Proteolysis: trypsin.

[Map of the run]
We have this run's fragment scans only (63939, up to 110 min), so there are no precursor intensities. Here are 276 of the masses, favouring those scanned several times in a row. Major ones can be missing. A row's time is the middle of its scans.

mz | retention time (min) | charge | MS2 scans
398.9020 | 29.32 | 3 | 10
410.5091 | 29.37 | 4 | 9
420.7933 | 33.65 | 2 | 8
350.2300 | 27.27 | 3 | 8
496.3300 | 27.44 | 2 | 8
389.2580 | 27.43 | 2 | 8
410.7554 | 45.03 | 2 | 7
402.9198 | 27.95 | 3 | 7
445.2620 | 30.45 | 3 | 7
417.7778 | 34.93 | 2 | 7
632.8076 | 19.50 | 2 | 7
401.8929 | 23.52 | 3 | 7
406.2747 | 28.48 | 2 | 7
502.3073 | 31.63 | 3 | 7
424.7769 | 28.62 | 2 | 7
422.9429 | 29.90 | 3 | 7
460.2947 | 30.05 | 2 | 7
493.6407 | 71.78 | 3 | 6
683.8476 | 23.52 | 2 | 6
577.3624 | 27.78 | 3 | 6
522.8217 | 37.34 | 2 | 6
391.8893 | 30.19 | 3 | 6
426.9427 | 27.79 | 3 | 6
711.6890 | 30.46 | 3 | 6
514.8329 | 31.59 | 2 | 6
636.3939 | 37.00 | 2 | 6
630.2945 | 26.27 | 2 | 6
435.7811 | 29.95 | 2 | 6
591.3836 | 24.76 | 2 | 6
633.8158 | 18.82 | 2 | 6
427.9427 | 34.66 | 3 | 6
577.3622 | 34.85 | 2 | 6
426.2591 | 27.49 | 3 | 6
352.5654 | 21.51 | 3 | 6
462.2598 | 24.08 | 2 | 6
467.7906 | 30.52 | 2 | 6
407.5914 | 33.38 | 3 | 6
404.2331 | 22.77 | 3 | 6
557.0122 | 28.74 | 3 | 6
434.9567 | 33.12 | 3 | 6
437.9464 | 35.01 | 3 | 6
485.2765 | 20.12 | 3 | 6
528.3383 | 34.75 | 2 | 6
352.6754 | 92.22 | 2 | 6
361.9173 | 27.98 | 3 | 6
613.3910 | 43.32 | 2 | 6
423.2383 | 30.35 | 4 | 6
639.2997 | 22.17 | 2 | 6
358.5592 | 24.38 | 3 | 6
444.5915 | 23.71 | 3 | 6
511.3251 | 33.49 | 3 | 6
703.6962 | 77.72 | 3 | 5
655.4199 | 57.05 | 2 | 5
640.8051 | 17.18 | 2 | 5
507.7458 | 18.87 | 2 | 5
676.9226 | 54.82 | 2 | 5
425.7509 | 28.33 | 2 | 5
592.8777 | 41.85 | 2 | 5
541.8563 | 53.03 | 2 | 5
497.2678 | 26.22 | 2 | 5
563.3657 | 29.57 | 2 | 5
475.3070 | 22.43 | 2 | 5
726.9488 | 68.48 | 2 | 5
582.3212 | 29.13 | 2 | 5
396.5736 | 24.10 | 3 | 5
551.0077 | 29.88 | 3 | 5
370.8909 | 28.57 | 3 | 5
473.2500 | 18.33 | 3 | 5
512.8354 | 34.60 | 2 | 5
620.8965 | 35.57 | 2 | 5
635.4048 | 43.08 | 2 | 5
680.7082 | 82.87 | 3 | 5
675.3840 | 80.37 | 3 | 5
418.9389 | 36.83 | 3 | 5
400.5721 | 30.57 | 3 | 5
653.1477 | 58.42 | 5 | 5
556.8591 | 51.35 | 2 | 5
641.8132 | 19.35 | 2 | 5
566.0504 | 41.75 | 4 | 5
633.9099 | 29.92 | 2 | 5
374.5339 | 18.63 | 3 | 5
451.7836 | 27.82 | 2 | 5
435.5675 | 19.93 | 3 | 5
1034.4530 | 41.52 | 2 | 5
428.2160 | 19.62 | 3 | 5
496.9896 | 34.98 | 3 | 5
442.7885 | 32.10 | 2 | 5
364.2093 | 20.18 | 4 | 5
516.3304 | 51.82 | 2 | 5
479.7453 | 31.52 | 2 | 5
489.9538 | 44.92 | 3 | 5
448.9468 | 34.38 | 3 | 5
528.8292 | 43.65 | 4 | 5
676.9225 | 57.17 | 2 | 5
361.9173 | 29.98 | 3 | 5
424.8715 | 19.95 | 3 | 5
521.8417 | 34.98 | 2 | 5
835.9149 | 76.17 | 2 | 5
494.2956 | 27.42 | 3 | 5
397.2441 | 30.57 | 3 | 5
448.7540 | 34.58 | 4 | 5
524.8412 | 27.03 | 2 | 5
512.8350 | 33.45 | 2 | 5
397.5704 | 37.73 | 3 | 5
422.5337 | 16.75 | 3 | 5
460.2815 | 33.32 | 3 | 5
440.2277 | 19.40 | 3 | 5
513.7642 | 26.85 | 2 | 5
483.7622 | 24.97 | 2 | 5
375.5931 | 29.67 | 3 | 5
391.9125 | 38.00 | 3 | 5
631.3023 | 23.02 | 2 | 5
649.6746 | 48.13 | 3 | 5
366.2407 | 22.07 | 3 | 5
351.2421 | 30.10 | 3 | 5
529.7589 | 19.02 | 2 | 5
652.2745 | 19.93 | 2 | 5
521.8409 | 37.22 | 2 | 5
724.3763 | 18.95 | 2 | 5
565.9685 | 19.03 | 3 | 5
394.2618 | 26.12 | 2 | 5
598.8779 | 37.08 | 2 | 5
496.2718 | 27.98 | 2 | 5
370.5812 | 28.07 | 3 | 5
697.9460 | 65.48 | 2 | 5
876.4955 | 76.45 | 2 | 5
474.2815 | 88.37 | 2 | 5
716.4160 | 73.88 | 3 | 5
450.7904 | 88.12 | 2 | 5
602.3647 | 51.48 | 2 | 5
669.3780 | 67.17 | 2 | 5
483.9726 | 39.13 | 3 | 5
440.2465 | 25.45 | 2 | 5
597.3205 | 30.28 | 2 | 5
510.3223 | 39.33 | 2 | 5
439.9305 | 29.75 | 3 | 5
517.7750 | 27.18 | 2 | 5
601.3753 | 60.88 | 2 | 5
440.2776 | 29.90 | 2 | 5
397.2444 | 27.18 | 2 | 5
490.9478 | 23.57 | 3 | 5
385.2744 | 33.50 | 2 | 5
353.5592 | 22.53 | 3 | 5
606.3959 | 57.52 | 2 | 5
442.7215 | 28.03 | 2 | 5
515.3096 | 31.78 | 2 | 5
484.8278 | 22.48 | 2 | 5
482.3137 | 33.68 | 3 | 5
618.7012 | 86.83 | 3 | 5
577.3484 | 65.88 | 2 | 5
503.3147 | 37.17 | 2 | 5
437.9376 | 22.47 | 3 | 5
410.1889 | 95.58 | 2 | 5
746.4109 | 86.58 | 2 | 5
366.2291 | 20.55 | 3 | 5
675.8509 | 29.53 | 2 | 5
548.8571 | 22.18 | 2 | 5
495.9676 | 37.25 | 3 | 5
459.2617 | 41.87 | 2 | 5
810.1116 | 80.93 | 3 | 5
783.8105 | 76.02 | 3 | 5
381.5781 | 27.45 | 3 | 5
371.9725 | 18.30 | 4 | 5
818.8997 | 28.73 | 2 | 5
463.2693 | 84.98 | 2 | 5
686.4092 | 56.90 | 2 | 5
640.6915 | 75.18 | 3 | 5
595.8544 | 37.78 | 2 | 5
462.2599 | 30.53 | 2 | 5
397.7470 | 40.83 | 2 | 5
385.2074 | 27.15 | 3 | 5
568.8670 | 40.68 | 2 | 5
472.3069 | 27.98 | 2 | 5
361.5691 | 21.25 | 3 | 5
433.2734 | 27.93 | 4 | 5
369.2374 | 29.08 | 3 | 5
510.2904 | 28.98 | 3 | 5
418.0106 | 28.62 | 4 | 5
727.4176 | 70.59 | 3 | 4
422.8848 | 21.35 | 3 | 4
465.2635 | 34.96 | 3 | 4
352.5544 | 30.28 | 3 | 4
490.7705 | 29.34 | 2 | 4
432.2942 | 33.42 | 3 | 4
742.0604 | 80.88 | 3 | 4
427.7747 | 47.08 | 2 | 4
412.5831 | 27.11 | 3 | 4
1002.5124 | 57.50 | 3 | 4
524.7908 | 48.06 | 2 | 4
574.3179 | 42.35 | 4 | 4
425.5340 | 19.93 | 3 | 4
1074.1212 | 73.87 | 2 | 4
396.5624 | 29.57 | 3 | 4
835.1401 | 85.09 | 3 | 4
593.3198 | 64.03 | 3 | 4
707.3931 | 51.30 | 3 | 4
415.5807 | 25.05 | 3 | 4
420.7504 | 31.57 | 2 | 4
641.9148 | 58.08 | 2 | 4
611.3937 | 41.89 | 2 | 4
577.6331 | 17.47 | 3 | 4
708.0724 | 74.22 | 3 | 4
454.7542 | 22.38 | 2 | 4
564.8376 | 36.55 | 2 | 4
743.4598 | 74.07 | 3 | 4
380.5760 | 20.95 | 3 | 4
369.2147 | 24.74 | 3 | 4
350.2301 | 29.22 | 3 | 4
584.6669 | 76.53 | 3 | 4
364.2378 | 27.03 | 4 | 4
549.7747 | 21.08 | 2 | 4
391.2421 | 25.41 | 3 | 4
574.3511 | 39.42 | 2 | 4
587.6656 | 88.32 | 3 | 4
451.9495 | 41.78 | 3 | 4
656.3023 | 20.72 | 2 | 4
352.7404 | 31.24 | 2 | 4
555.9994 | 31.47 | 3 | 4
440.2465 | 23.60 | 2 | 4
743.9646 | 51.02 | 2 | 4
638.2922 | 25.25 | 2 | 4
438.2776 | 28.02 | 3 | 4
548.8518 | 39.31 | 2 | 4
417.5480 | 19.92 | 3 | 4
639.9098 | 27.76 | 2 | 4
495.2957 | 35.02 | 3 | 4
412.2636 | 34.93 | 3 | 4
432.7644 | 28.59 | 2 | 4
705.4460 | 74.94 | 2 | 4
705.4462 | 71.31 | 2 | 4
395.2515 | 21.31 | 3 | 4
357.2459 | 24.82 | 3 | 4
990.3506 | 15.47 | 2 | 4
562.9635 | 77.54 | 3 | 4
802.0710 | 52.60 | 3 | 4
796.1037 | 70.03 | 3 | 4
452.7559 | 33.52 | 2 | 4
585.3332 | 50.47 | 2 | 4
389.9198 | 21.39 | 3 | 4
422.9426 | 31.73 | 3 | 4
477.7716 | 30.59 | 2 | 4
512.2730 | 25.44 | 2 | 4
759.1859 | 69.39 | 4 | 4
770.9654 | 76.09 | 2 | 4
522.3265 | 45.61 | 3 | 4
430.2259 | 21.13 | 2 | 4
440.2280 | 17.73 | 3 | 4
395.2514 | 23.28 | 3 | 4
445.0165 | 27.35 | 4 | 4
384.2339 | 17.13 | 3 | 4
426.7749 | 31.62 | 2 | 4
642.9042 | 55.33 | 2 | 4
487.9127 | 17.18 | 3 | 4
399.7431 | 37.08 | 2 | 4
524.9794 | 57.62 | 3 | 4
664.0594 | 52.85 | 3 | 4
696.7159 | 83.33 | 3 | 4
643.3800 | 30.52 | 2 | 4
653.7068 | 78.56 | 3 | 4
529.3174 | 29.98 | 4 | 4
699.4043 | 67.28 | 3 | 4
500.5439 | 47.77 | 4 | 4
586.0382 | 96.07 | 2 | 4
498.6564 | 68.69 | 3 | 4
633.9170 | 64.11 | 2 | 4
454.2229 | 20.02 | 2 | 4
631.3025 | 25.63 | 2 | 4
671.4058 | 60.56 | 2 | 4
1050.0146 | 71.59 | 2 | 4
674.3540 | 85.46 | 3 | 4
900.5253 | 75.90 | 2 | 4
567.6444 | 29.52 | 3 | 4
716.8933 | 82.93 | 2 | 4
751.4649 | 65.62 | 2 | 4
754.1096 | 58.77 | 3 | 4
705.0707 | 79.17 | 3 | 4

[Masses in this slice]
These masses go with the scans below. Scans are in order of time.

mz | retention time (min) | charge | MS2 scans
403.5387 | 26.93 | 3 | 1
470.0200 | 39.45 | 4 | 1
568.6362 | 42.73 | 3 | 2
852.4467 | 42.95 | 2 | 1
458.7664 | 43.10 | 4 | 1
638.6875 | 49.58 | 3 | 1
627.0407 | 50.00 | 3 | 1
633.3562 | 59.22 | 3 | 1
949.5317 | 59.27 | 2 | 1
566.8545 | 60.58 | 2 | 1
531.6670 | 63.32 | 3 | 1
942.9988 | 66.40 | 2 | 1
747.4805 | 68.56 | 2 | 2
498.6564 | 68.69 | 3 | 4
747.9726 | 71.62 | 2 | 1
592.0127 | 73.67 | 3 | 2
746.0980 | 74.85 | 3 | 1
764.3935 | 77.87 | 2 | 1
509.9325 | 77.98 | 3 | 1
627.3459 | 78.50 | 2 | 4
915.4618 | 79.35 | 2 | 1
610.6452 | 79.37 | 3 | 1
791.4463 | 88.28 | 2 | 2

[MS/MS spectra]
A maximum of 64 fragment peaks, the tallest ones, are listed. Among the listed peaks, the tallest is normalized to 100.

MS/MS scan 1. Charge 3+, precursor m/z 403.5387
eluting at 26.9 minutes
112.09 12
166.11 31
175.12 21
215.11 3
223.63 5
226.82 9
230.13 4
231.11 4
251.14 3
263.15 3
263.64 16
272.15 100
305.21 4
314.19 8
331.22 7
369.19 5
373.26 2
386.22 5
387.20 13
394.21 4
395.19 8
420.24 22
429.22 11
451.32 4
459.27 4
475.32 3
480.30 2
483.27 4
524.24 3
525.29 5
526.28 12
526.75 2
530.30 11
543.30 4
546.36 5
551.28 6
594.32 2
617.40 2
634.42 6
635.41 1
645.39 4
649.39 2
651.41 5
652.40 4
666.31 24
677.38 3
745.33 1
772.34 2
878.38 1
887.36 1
Peak identities:
| m/z | ion |
|---|---|
| 272.15 | y4^2+ |
| 166.11 | y2^2+ |
| 666.31 | b3 |
| 420.24 | b1 |
| 175.12 | y1 |
| 263.64 | y4-NH3^2+ |
| 112.09 | imm(R-NH3) |
| 526.28 | y4-NH3 |
| 429.22 | y3-NH3 |
| 395.19 | y6^2+ |
| 314.19 | y2-NH3 |
| 331.22 | y2 |
| 551.28 | b2 |
| 525.29 | y4-H2O |
| 223.63 | y3^2+ |
| 369.19 | internal PDR |
| 305.21 | whole tag |
| 543.30 | y4 |
| 263.15 | y4-H2O^2+ |
| 215.11 | y3-NH3^2+ |
| 772.34 | y6-NH3 |
| 878.38 | b5 |
Peptide: (tmtpro)-DMDPDRR 0.99

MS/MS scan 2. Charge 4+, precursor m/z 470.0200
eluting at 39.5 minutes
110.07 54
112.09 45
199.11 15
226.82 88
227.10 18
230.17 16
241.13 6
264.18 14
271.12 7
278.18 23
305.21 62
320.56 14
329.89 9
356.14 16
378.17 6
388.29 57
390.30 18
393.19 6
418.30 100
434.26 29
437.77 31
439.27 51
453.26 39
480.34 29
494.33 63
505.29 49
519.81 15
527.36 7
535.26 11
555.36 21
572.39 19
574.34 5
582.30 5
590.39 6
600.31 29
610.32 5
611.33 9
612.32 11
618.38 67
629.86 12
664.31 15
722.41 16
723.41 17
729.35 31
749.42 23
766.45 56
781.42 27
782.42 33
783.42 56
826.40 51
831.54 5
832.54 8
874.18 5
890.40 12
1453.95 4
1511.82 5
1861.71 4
Peak identities:
| m/z | ion |
|---|---|
| 418.30 | b1 |
| 494.33 | b3^2+ |
| 305.21 | whole tag |
| 110.07 | imm(H) |
| 826.40 | y8-CH4SO |
| 112.09 | imm(R-NH3) |
| 729.35 | y7-CH4SO |
| 600.31 | y6-CH4SO |
| 278.18 | b2^2+ |
| 555.36 | b2 |
| 390.30 | a1 |
| 356.14 | internal PEE |
| 664.31 | y6 |
| 890.40 | y8 |
| 535.26 | y5 |
| 329.89 | b3^3+ |
| 527.36 | a2 |
| 393.19 | y3 |
Peptide: (tmtpro)-LHK(tmtpro)PEEAAAM(ox)R 0.98

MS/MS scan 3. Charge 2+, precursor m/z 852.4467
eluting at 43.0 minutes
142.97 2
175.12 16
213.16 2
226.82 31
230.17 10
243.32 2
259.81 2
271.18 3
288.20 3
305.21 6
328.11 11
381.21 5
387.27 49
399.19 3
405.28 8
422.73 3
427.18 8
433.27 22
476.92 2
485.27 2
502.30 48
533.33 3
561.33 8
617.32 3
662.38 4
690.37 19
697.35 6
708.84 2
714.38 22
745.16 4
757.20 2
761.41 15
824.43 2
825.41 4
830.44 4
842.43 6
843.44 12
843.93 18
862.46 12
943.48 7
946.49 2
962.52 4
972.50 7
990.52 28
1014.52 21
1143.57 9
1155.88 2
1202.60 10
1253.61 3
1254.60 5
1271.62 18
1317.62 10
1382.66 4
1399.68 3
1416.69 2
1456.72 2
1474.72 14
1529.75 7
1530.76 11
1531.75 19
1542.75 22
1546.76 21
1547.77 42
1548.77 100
Peak identities:
| m/z | ion |
|---|---|
| 387.27 | y3 |
| 502.30 | y4 |
| 990.52 | b6 |
| 433.27 | b1 |
| 714.38 | y6 |
| 1014.52 | y9 |
| 690.37 | b3 |
| 843.93 | p-NH3^2+ |
| 1271.62 | y11 |
| 175.12 | y1 |
| 761.41 | b4 |
| 862.46 | b5 |
| 843.44 | p-H2O^2+ |
| 328.11 | internal PDD |
| 1202.60 | b8 |
| 1317.62 | b9 |
| 1143.57 | y10 |
| 405.28 | a1 |
| 561.33 | b2 |
| 427.18 | internal PDDV |
| 972.50 | b6-H2O |
| 943.48 | y8 |
| 697.35 | y6-NH3 |
| 305.21 | whole tag |
| 842.43 | y7 |
| 1254.60 | y11-NH3 |
| 662.38 | a3 |
| 825.41 | y7-NH3 |
| 962.52 | a6 |
| 288.20 | y2 |
| 617.32 | y5 |
| 1253.61 | y11-H2O |
| 533.33 | a2 |
| 271.18 | y2-NH3 |
| 824.43 | y7-H2O |
| 485.27 | y4-NH3 |
| 1416.69 | b10 |
| 213.16 | internal VI |
Peptide: (tmtpro)-QQEATQPDDVIR 0.99

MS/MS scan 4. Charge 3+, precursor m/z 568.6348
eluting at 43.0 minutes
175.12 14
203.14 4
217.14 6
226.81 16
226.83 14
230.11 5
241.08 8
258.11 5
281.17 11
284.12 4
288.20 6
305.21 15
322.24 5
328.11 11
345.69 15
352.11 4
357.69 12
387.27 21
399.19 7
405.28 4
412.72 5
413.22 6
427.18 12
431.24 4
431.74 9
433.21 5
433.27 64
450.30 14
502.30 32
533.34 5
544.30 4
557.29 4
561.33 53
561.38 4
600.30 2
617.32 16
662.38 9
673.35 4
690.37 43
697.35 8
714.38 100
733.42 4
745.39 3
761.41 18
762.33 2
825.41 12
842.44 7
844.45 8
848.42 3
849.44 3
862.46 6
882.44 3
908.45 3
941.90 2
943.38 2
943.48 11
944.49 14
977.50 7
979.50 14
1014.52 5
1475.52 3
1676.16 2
Same neutral mass as scan 3, at another charge and at about the same time. Shared peaks include that scan's y2, y3, y4, y5, y6, y7, y8 and y9.
Peak identities:
| m/z | ion |
|---|---|
| 714.38 | y6 |
| 433.27 | b1 |
| 561.33 | b2 |
| 690.37 | b3 |
| 502.30 | y4 |
| 387.27 | y3 |
| 761.41 | b4 |
| 617.32 | y5 |
| 305.21 | whole tag |
| 175.12 | y1 |
| 427.18 | internal PDDV |
| 357.69 | y6^2+ |
| 825.41 | y7-NH3 |
| 943.48 | y8 |
| 328.11 | internal PDD |
| 662.38 | a3 |
| 844.45 | b5-H2O |
| 697.35 | y6-NH3 |
| 842.44 | y7 |
| 288.20 | y2 |
| 862.46 | b5 |
| 230.11 | internal TQ |
| 1014.52 | y9 |
| 412.72 | y7-H2O^2+ |
| 258.11 | internal QE |
| 533.34 | a2 |
| 405.28 | a1 |
| 733.42 | a4 |
| 544.30 | b2-NH3 |
| 673.35 | b3-NH3 |
| 600.30 | y5-NH3 |
Peptide: (tmtpro)-QQEATQPDDVIR 0.99

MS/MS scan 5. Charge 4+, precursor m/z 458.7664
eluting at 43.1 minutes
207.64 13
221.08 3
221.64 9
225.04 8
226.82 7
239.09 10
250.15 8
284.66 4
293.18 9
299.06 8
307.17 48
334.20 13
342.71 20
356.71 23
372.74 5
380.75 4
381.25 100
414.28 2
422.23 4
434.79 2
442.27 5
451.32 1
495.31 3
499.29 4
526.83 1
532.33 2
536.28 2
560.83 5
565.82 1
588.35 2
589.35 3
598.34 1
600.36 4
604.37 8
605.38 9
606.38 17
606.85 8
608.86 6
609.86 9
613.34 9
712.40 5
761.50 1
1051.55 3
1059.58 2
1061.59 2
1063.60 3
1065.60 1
Peak identities:
| m/z | ion |
|---|---|
| 381.25 | y4^2+ |
| 307.17 | b3^2+ |
| 356.71 | b4^2+ |
| 334.20 | y9^4+ |
| 221.64 | b1^2+ |
| 613.34 | b3 |
| 250.15 | b2^2+ |
| 442.27 | b1 |
| 712.40 | b4 |
| 560.83 | y7^2+ |
| 372.74 | y4-NH3^2+ |
| 422.23 | b5^2+ |
| 499.29 | b2 |
| 495.31 | y6^2+ |
| 414.28 | a1 |
| 536.28 | b7^2+ |
| 761.50 | y4 |
Peptide: (tmtpro)-HGNVMLDPGK(tmtpro)R 0.99

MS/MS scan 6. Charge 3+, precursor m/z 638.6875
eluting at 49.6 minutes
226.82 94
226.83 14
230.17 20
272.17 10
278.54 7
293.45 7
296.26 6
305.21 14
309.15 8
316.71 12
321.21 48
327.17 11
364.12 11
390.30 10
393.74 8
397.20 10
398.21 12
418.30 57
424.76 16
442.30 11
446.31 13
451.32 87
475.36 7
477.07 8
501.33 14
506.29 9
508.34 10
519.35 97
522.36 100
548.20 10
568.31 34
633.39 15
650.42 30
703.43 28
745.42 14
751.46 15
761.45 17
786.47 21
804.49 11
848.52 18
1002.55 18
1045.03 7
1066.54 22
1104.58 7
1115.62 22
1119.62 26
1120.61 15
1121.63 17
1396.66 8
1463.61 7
Peak identities:
| m/z | ion |
|---|---|
| 522.36 | y2 |
| 519.35 | b2 |
| 451.32 | y1 |
| 418.30 | b1 |
| 650.42 | y3 |
| 703.43 | b4 |
| 1066.54 | b7 |
| 786.47 | b5-H2O |
| 848.52 | y5 |
| 1002.55 | b7-CH4SO |
| 424.76 | y5^2+ |
| 751.46 | y4 |
| 633.39 | y3-NH3 |
| 305.21 | whole tag |
| 501.33 | b2-H2O |
| 398.21 | internal PTQA |
| 364.12 | internal TM(ox)D |
| 327.17 | internal PTQ |
| 390.30 | a1 |
| 548.20 | internal PSTM(ox)D |
| 309.15 | internal PTQ-H2O |
Peptide: (tmtpro)-ITPSTM(ox)DPTQAK(tmtpro) 0.99

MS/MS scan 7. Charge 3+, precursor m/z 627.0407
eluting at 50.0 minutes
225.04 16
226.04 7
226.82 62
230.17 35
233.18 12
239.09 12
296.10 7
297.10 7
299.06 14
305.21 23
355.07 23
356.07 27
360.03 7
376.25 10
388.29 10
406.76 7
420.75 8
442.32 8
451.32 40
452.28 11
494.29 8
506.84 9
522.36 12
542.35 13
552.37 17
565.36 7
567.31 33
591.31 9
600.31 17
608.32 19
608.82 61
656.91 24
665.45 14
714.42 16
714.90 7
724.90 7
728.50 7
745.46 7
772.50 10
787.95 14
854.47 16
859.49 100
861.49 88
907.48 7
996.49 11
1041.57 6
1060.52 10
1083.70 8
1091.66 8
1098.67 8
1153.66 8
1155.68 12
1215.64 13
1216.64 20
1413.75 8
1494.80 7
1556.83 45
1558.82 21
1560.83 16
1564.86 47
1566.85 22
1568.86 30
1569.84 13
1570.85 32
Peak identities:
| m/z | ion |
|---|---|
| 451.32 | y1 |
| 567.31 | b2 |
| 656.91 | y7^2+ |
| 305.21 | whole tag |
| 714.42 | y8^2+ |
| 542.35 | y4^2+ |
| 452.28 | b1 |
| 996.49 | b7 |
| 506.84 | y3^2+ |
| 442.32 | y2^2+ |
| 1083.70 | y4 |
| 714.90 | b8^2+ |
Peptide: (tmtpro)-FDGTAAEK(tmtpro)K(tmtpro) 0.90

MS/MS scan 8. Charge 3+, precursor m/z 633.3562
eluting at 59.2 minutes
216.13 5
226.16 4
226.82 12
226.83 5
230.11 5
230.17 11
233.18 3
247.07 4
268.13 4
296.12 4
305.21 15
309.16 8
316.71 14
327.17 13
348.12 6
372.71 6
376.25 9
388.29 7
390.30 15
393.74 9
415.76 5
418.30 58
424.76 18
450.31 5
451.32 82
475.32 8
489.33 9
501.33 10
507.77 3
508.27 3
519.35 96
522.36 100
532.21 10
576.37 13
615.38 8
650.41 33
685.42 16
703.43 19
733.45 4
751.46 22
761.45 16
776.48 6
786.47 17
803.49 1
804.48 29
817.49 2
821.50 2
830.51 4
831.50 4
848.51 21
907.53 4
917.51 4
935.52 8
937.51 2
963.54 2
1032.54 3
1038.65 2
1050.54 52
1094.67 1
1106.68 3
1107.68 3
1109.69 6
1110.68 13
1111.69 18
Against scan 6, the neutral mass is about 15.99 Da lighter. The peaks in common include scan 6's b2, b4, y1, y2, y3, y4, y5 and y5^2+. Moved by the same mass: that scan's b7 to 1050.54.
Peak identities:
| m/z | ion |
|---|---|
| 522.36 | y2 |
| 519.35 | b2 |
| 451.32 | y1 |
| 418.30 | b1 |
| 1050.54 | b7 |
| 650.41 | y3 |
| 804.48 | b5 |
| 751.46 | y4 |
| 848.51 | y5 |
| 703.43 | b4 |
| 424.76 | y5^2+ |
| 786.47 | b5-H2O |
| 685.42 | b4-H2O |
| 390.30 | a1 |
| 305.21 | whole tag |
| 327.17 | internal PTQ |
| 501.33 | b2-H2O |
| 532.21 | internal PSTMD |
| 935.52 | b6 |
| 309.16 | internal PTQ-H2O |
| 776.48 | a5 |
| 348.12 | internal TMD |
| 415.76 | y5-H2O^2+ |
| 230.11 | internal TQ |
| 830.51 | y5-H2O |
| 226.16 | y1^2+ |
| 917.51 | b6-H2O |
| 247.07 | internal MD |
| 733.45 | y4-H2O |
| 1032.54 | b7-H2O |
| 963.54 | y6 |
Peptide: (tmtpro)-ITPSTMDPTQAK(tmtpro) 0.99

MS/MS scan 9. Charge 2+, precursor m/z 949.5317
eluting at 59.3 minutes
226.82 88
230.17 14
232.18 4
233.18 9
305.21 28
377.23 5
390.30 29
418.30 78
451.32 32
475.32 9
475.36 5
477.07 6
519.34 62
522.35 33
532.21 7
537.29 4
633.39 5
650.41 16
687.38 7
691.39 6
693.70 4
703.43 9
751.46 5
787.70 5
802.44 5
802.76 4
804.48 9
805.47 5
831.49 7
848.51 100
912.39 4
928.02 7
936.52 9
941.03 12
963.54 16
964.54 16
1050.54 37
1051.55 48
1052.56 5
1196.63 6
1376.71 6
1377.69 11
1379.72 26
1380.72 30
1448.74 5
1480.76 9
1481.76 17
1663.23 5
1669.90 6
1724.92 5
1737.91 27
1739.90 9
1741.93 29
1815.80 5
The same neutral mass as scan 8, at another charge and at about the same time. Shared peaks include that scan's b5, b7, y1, y2, y3, y4, y5 and y6.
Peak identities:
| m/z | ion |
|---|---|
| 848.51 | y5 |
| 418.30 | b1 |
| 519.34 | b2 |
| 1051.55 | b7 M+1 |
| 1050.54 | b7 |
| 522.35 | y2 |
| 451.32 | y1 |
| 1380.72 | y10 M+1 |
| 390.30 | a1 |
| 305.21 | whole tag |
| 1379.72 | y10 |
| 964.54 | y6 M+1 |
| 963.54 | y6 |
| 650.41 | y3 |
| 804.48 | b5 |
| 1480.76 | y11 |
| 703.43 | b4 |
| 532.21 | internal PSTMD |
| 831.49 | y5-NH3 |
| 1376.71 | b10 |
| 751.46 | y4 |
| 633.39 | y3-NH3 |
Peptide: (tmtpro)-ITPSTMDPTQAK(tmtpro) 0.99

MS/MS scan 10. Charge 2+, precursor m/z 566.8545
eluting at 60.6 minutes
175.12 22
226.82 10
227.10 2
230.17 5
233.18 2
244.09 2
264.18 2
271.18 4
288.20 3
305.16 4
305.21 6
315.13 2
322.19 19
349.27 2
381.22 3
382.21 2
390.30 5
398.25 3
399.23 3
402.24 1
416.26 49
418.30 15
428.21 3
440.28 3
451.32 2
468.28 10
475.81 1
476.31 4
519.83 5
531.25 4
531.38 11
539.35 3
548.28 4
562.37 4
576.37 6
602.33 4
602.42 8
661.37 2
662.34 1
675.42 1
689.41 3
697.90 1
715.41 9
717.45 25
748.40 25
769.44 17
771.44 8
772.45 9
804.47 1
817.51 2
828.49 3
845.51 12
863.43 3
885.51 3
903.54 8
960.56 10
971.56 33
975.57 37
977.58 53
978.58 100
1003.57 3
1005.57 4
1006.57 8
Peak identities:
| m/z | ion |
|---|---|
| 416.26 | y3 |
| 717.45 | b4 |
| 175.12 | y1 |
| 418.30 | b1 |
| 845.51 | b5 |
| 531.38 | b2 |
| 715.41 | y6 |
| 602.42 | b3 |
| 305.21 | whole tag |
| 390.30 | a1 |
| 602.33 | y5 |
| 271.18 | y2-NH3 |
| 398.25 | y3-H2O |
| 288.20 | y2 |
| 399.23 | y3-NH3 |
| 428.21 | internal IADQ |
| 315.13 | internal ADQ |
| 817.51 | a5 |
Peptide: (tmtpro)-LIADQLR 0.85 or none of these 0.15
Looks chimeric with: (tmtpro)-K(tmtpro)VDSLPEFR, 3+, precursor 567.01. Ions: y2 322.19, y4 548.28, y5 661.37, y6 748.40, y7 863.43

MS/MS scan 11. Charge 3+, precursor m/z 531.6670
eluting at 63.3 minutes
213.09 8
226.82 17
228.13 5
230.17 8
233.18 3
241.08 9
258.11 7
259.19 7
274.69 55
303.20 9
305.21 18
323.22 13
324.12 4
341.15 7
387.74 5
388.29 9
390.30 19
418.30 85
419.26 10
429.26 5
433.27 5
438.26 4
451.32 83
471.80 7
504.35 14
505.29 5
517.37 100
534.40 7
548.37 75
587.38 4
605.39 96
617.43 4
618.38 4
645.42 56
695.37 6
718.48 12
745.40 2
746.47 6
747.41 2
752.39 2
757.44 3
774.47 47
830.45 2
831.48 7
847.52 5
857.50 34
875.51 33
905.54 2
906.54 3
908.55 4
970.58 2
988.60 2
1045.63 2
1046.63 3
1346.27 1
Peak identities:
| m/z | ion |
|---|---|
| 517.37 | b2 |
| 605.39 | y3 |
| 418.30 | b1 |
| 451.32 | y1 |
| 548.37 | y2 |
| 645.42 | b3 |
| 274.69 | y2^2+ |
| 774.47 | b4 |
| 857.50 | b5-H2O |
| 875.51 | b5 |
| 390.30 | a1 |
| 305.21 | whole tag |
| 718.48 | y4 |
| 303.20 | y3^2+ |
| 258.11 | internal QE |
| 746.47 | a4 |
| 228.13 | internal VQ |
| 847.52 | a5 |
| 587.38 | y3-H2O |
| 617.43 | a3 |
| 757.44 | b4-NH3 |
| 1046.63 | b7 M+1 |
| 988.60 | b6 |
| 1045.63 | b7 |
| 970.58 | b6-H2O |
Peptide: (tmtpro)-IVQETIGPK(tmtpro) 0.99

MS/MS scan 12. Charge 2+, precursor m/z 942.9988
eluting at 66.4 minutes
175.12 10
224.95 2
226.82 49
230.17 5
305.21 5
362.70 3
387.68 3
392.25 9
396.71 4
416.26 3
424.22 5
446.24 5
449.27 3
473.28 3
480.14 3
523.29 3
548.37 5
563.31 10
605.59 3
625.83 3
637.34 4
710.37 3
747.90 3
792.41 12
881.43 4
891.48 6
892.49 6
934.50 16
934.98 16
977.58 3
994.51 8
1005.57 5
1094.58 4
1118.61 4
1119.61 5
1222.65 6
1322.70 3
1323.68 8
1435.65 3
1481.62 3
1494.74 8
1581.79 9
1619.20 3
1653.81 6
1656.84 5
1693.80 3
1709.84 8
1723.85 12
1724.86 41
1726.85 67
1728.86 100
Peak identities:
| m/z | ion |
|---|---|
| 792.41 | b5 |
| 563.31 | b3 |
| 175.12 | y1 |
| 392.25 | b1 |
| 994.51 | y9 |
| 892.49 | b6 M+1 |
| 891.48 | b6 |
| 305.21 | whole tag |
| 1119.61 | b8 M+1 |
| 1118.61 | b8 |
| 881.43 | y8 |
| 473.28 | y5 |
| 449.27 | b2 |
| 416.26 | y4 |
Peptide: (tmtpro)-SGNTQVLNMYGGLAR 0.99

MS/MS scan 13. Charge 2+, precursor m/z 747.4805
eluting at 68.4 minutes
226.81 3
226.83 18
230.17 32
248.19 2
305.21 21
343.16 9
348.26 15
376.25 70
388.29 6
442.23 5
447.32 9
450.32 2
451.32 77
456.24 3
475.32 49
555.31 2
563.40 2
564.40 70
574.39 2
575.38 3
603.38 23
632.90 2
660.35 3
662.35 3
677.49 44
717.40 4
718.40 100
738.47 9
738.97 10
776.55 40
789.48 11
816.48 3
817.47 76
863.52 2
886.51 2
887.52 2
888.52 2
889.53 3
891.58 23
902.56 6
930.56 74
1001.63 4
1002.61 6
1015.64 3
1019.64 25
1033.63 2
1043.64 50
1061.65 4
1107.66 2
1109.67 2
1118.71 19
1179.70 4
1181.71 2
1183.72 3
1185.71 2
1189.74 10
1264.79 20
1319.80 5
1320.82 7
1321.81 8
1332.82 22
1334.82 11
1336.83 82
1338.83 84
Peak identities:
| m/z | ion |
|---|---|
| 718.40 | b4 |
| 451.32 | y1 |
| 817.47 | b5 |
| 930.56 | b6 |
| 564.40 | y2 |
| 376.25 | b1 |
| 1043.64 | b7 |
| 475.32 | b2 |
| 677.49 | y3 |
| 776.55 | y4 |
| 1019.64 | y6 |
| 603.38 | b3 |
| 891.58 | y5 |
| 305.21 | whole tag |
| 1118.71 | y7 |
| 348.26 | a1 |
| 789.48 | a5 |
| 738.97 | p-NH3^2+ |
| 343.16 | internal VQD |
| 738.47 | p-H2O^2+ |
| 447.32 | a2 |
| 1002.61 | y6-NH3 |
| 902.56 | a6 |
| 442.23 | internal VQDV |
| 1001.63 | y6-H2O |
| 456.24 | internal QDVI |
| 575.38 | a3 |
| 1015.64 | a7 |
Peptide: (tmtpro)-AVQDVILK(tmtpro) 0.99

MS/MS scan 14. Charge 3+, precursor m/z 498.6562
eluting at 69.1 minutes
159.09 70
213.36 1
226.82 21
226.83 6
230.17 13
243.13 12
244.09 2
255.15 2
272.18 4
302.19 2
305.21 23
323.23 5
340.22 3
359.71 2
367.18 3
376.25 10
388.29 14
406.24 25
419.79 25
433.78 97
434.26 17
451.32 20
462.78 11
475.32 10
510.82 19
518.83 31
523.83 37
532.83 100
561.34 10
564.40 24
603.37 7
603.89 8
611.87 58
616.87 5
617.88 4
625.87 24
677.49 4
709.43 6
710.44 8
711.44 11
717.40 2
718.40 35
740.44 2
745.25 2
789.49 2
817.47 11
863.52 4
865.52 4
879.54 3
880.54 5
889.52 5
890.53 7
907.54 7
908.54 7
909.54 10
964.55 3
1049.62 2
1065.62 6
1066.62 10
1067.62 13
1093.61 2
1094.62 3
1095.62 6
The same neutral mass as scan 13, at another charge. The peaks in common include scan 13's b1, b2, b3, b4, b5, y1, y2 and y3.
Peak identities:
| m/z | ion |
|---|---|
| 718.40 | b4 |
| 564.40 | y2 |
| 305.21 | whole tag |
| 451.32 | y1 |
| 817.47 | b5 |
| 376.25 | b1 |
| 475.32 | b2 |
| 603.37 | b3 |
| 677.49 | y3 |
Peptide: (tmtpro)-AVQDVILK(tmtpro) 0.90

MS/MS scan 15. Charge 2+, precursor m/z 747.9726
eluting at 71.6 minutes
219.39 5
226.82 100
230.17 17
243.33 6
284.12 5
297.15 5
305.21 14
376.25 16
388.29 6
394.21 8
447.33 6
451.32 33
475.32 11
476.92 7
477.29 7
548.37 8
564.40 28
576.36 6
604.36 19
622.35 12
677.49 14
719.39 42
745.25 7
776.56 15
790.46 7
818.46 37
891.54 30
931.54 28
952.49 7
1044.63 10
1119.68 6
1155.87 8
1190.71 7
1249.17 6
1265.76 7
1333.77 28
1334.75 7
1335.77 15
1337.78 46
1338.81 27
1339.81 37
Compared with scan 14, the neutral mass is about 0.98 Da heavier. Recurring here: scan 14's b1, b2, y1, y2 and y3. Shifted by that mass: that scan's b3 to 604.36, b4 to 719.39, b5 to 818.46.
Peak identities:
| m/z | ion |
|---|---|
| 719.39 | b4 |
| 818.46 | b5 |
| 451.32 | y1 |
| 931.54 | b6 |
| 564.40 | y2 |
| 604.36 | b3 |
| 376.25 | b1 |
| 776.56 | y4 |
| 677.49 | y3 |
| 305.21 | whole tag |
| 475.32 | b2 |
| 1044.63 | b7 |
| 790.46 | a5 |
| 576.36 | a3 |
| 447.33 | a2 |
Peptide: (tmtpro)-AVQ(deam)DVILK(tmtpro) 0.99

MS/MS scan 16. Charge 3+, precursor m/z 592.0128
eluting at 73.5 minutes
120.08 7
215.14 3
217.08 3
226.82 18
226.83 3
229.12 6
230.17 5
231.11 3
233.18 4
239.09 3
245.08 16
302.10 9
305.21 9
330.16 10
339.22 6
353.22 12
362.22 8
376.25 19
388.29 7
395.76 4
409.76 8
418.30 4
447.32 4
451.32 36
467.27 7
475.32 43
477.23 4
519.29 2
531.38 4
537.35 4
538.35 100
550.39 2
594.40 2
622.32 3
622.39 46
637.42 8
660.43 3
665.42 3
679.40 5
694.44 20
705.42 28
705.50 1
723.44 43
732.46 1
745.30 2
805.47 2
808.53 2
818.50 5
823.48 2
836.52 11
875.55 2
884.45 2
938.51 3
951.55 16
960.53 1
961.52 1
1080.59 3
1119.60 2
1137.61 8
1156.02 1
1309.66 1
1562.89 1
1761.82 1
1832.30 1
Peak identities:
| m/z | ion |
|---|---|
| 538.35 | y2 |
| 622.39 | b3 |
| 723.44 | b4 |
| 475.32 | b2 |
| 451.32 | y1 |
| 705.42 | b4-H2O |
| 694.44 | y4 |
| 376.25 | b1 |
| 245.08 | internal DE |
| 951.55 | b6 |
| 836.52 | b5 |
| 330.16 | internal TLD |
| 305.21 | whole tag |
| 302.10 | internal DEG |
| 637.42 | y3 |
| 1137.61 | b8 |
| 120.08 | imm(F) |
| 229.12 | internal LD |
| 818.50 | b5-H2O |
| 447.32 | a2 |
| 477.23 | internal FTLD |
| 938.51 | y6 |
| 215.14 | internal TL |
| 1080.59 | b7 |
| 217.08 | internal DE-CO |
| 823.48 | y5 |
| 805.47 | y5-H2O |
| 594.40 | a3 |
| 808.53 | a5 |
| 1119.60 | b8-H2O |
Peptide: (tmtpro)-AVFTLDEGVSK(tmtpro) 0.99

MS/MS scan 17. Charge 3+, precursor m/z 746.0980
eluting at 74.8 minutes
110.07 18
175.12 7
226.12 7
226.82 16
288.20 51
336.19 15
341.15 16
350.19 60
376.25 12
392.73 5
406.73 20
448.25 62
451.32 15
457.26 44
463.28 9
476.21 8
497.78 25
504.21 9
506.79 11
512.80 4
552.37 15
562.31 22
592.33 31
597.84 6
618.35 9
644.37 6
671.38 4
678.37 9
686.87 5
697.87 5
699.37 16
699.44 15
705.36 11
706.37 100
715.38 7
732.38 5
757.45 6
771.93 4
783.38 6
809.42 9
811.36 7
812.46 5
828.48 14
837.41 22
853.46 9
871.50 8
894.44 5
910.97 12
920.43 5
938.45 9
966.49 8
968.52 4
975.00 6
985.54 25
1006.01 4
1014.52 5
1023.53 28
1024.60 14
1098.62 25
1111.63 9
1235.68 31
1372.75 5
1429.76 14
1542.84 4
Peak identities:
| m/z | ion |
|---|---|
| 448.25 | b6-H2O^2+ |
| 350.19 | b4^2+ |
| 457.26 | b6^2+ |
| 497.78 | b7-H2O^2+ |
| 562.31 | b3 |
| 406.73 | b5^2+ |
| 110.07 | imm(H) |
| 699.37 | b4 |
| 699.44 | y3 |
| 552.37 | y2 |
| 451.32 | y1 |
| 1024.60 | y6 |
| 828.48 | y4 |
| 506.79 | b7^2+ |
| 463.28 | a2 |
| 1111.63 | y7 |
| 597.84 | b9-H2O^2+ |
| 812.46 | b5 |
| 512.80 | y6^2+ |
| 671.38 | a4 |
Peptide: (tmtpro)-GEAHITVISPVEFTK(tmtpro) 0.99
Looks chimeric with: (tmtpro)-ASENMTPQDYIGHHLNNLQLDLR, 4+, precursor 746.63. Ions: y1 175.12, y2 288.20, b3 592.33, y5 644.37, b4 706.37, y6 757.45, b5 837.41, y7 871.50, b6 938.45, y8 985.54, y9 1098.62, y10 1235.68, y12 1429.76, y13 1542.84

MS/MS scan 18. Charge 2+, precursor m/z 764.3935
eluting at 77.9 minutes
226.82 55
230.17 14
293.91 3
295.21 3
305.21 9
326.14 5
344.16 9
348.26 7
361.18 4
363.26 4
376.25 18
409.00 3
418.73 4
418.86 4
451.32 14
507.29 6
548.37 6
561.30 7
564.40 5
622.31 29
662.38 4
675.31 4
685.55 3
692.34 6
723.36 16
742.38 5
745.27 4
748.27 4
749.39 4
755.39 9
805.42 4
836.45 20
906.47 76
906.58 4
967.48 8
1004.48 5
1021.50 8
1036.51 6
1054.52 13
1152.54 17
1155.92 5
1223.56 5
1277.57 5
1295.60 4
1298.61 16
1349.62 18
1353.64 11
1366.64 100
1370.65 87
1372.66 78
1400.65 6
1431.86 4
Peak identities:
| m/z | ion |
|---|---|
| 906.47 | y8 |
| 622.31 | b3 |
| 836.45 | b5 |
| 376.25 | b1 |
| 1152.54 | y10 |
| 723.36 | b4 |
| 1054.52 | b7 |
| 755.39 | p-H2O^2+ |
| 344.16 | y3-NH3 |
| 305.21 | whole tag |
| 967.48 | b6 |
| 1021.50 | y9 |
| 348.26 | a1 |
| 561.30 | y5 |
| 692.34 | y6 |
| 1036.51 | b7-H2O |
| 507.29 | b2 |
| 1004.48 | y9-NH3 |
| 361.18 | y3 |
| 675.31 | y6-NH3 |
| 805.42 | y7 |
Peptide: (tmtpro)-AMDTLMSLGER 0.99

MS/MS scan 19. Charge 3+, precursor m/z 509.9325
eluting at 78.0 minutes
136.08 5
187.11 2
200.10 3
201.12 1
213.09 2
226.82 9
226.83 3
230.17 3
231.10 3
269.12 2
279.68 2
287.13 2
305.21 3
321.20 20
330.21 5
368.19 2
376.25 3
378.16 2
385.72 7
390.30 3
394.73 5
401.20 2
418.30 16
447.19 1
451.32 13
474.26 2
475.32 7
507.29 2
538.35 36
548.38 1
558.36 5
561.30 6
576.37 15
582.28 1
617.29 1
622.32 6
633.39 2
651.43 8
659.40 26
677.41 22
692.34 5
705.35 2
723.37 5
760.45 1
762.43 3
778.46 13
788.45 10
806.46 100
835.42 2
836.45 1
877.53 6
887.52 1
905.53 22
Same neutral mass as scan 18, at another charge and at about the same time. Recurring here: scan 18's b1, b2, b3, b4, b5, y5 and y6.
Peak identities:
| m/z | ion |
|---|---|
| 561.30 | y5 |
| 622.32 | b3 |
| 692.34 | y6 |
| 723.37 | b4 |
| 376.25 | b1 |
| 305.21 | whole tag |
| 705.35 | b4-H2O |
| 287.13 | y2-NH3 |
| 507.29 | b2 |
| 474.26 | y4 |
| 836.45 | b5 |
Peptide: (tmtpro)-AMDTLMSLGER 0.90

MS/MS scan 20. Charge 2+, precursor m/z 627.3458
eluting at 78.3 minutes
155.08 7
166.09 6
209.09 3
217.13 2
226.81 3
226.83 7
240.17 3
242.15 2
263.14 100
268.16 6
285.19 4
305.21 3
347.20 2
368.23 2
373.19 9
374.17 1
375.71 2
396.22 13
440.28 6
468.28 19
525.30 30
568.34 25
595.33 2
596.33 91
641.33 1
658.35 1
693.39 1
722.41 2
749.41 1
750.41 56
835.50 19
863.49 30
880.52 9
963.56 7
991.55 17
Peak identities:
| m/z | ion |
|---|---|
| 263.14 | y2 |
| 596.33 | b3 |
| 750.41 | b5 |
| 863.49 | b6 |
| 525.30 | b2 |
| 568.34 | a3 |
| 468.28 | b1 |
| 835.50 | a6 |
| 991.55 | b7 |
| 396.22 | internal PGLQ |
| 373.19 | y3-H2O |
| 963.56 | a7 |
| 155.08 | internal PG |
| 268.16 | internal PGL |
| 166.09 | y1 |
| 440.28 | a1 |
| 305.21 | whole tag |
| 722.41 | a5 |
| 242.15 | internal LQ |
| 693.39 | b4 |
| 374.17 | y3-NH3 |
| 658.35 | y6 |
| 641.33 | y6-NH3 |
Peptide: (tmtpro)-YGAPGLQPF 0.99

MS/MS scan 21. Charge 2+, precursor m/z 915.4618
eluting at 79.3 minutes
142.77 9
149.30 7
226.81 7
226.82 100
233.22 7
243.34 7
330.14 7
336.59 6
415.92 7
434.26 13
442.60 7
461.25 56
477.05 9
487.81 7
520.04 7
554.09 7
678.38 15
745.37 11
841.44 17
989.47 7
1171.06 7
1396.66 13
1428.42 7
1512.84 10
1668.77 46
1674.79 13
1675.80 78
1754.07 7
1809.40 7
Peak identities:
| m/z | ion |
|---|---|
| 461.25 | y4 |
| 841.44 | b4 |
| 678.38 | b3 |
| 434.26 | b1 |
| 1396.66 | y11 |
| 989.47 | y8 |
Peptide: (tmtpro)-ELMYWNLDNTAR 0.90

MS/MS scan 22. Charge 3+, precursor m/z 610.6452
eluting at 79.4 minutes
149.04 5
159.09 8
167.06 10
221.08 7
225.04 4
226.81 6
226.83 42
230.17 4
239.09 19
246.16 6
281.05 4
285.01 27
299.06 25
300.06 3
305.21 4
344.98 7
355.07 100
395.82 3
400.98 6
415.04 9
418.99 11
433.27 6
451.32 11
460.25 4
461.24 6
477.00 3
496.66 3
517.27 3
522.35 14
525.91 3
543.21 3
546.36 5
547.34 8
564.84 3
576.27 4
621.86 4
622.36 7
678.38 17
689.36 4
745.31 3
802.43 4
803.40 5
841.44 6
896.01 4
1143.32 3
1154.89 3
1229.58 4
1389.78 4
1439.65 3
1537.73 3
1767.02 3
The same neutral mass as scan 21, at another charge and at about the same time. Shared peaks include that scan's b3, b4 and y4.
Peak identities:
| m/z | ion |
|---|---|
| 678.38 | b3 |
| 159.09 | imm(W) |
| 547.34 | b2 |
| 461.24 | y4 |
| 246.16 | y2 |
| 841.44 | b4 |
| 803.40 | y7 |
| 689.36 | y6 |
| 305.21 | whole tag |
| 576.27 | y5 |
Peptide: (tmtpro)-ELMYWNLDNTAR 0.90

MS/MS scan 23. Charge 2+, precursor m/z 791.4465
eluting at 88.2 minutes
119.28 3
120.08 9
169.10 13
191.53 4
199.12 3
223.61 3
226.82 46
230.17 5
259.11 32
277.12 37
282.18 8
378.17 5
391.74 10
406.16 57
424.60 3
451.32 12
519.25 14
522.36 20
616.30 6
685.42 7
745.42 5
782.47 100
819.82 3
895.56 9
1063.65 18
Peak identities:
| m/z | ion |
|---|---|
| 782.47 | y4 |
| 406.16 | b3 |
| 277.12 | b2 |
| 259.11 | b2-H2O |
| 522.36 | y2 |
| 1063.65 | y7 |
| 519.25 | b4 |
| 169.10 | internal PA |
| 451.32 | y1 |
| 120.08 | imm(F) |
| 895.56 | y5 |
| 282.18 | internal LPA |
| 685.42 | y3 |
| 616.30 | b5 |
| 378.17 | a3 |
Peptide: (ac)-SFELPALPYAK(tmtpro) 0.99

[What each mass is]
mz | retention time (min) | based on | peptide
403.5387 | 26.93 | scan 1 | (tmtpro)-DMDPDRR
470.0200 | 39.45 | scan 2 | (tmtpro)-LHK(tmtpro)PEEAAAM(ox)R
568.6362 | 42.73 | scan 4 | (tmtpro)-QQEATQPDDVIR
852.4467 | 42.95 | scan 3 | (tmtpro)-QQEATQPDDVIR
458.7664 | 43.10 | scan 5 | (tmtpro)-HGNVMLDPGK(tmtpro)R
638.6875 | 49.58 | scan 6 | (tmtpro)-ITPSTM(ox)DPTQAK(tmtpro)
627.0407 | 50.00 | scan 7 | (tmtpro)-FDGTAAEK(tmtpro)K(tmtpro)
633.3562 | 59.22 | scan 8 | (tmtpro)-ITPSTMDPTQAK(tmtpro)
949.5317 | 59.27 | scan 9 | (tmtpro)-ITPSTMDPTQAK(tmtpro)
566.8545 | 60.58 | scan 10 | (tmtpro)-LIADQLR
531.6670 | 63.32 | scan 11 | (tmtpro)-IVQETIGPK(tmtpro)
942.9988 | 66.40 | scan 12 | (tmtpro)-SGNTQVLNMYGGLAR
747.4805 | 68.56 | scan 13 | (tmtpro)-AVQDVILK(tmtpro)
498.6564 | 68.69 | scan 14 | (tmtpro)-AVQDVILK(tmtpro)
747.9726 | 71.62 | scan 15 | (tmtpro)-AVQ(deam)DVILK(tmtpro)
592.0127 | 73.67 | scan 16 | (tmtpro)-AVFTLDEGVSK(tmtpro)
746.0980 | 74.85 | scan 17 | (tmtpro)-GEAHITVISPVEFTK(tmtpro)
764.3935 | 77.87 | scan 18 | (tmtpro)-AMDTLMSLGER
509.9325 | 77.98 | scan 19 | (tmtpro)-AMDTLMSLGER
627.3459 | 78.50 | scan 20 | (tmtpro)-YGAPGLQPF
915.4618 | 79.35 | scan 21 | (tmtpro)-ELMYWNLDNTAR
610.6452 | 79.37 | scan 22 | (tmtpro)-ELMYWNLDNTAR
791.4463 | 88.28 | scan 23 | (ac)-SFELPALPYAK(tmtpro)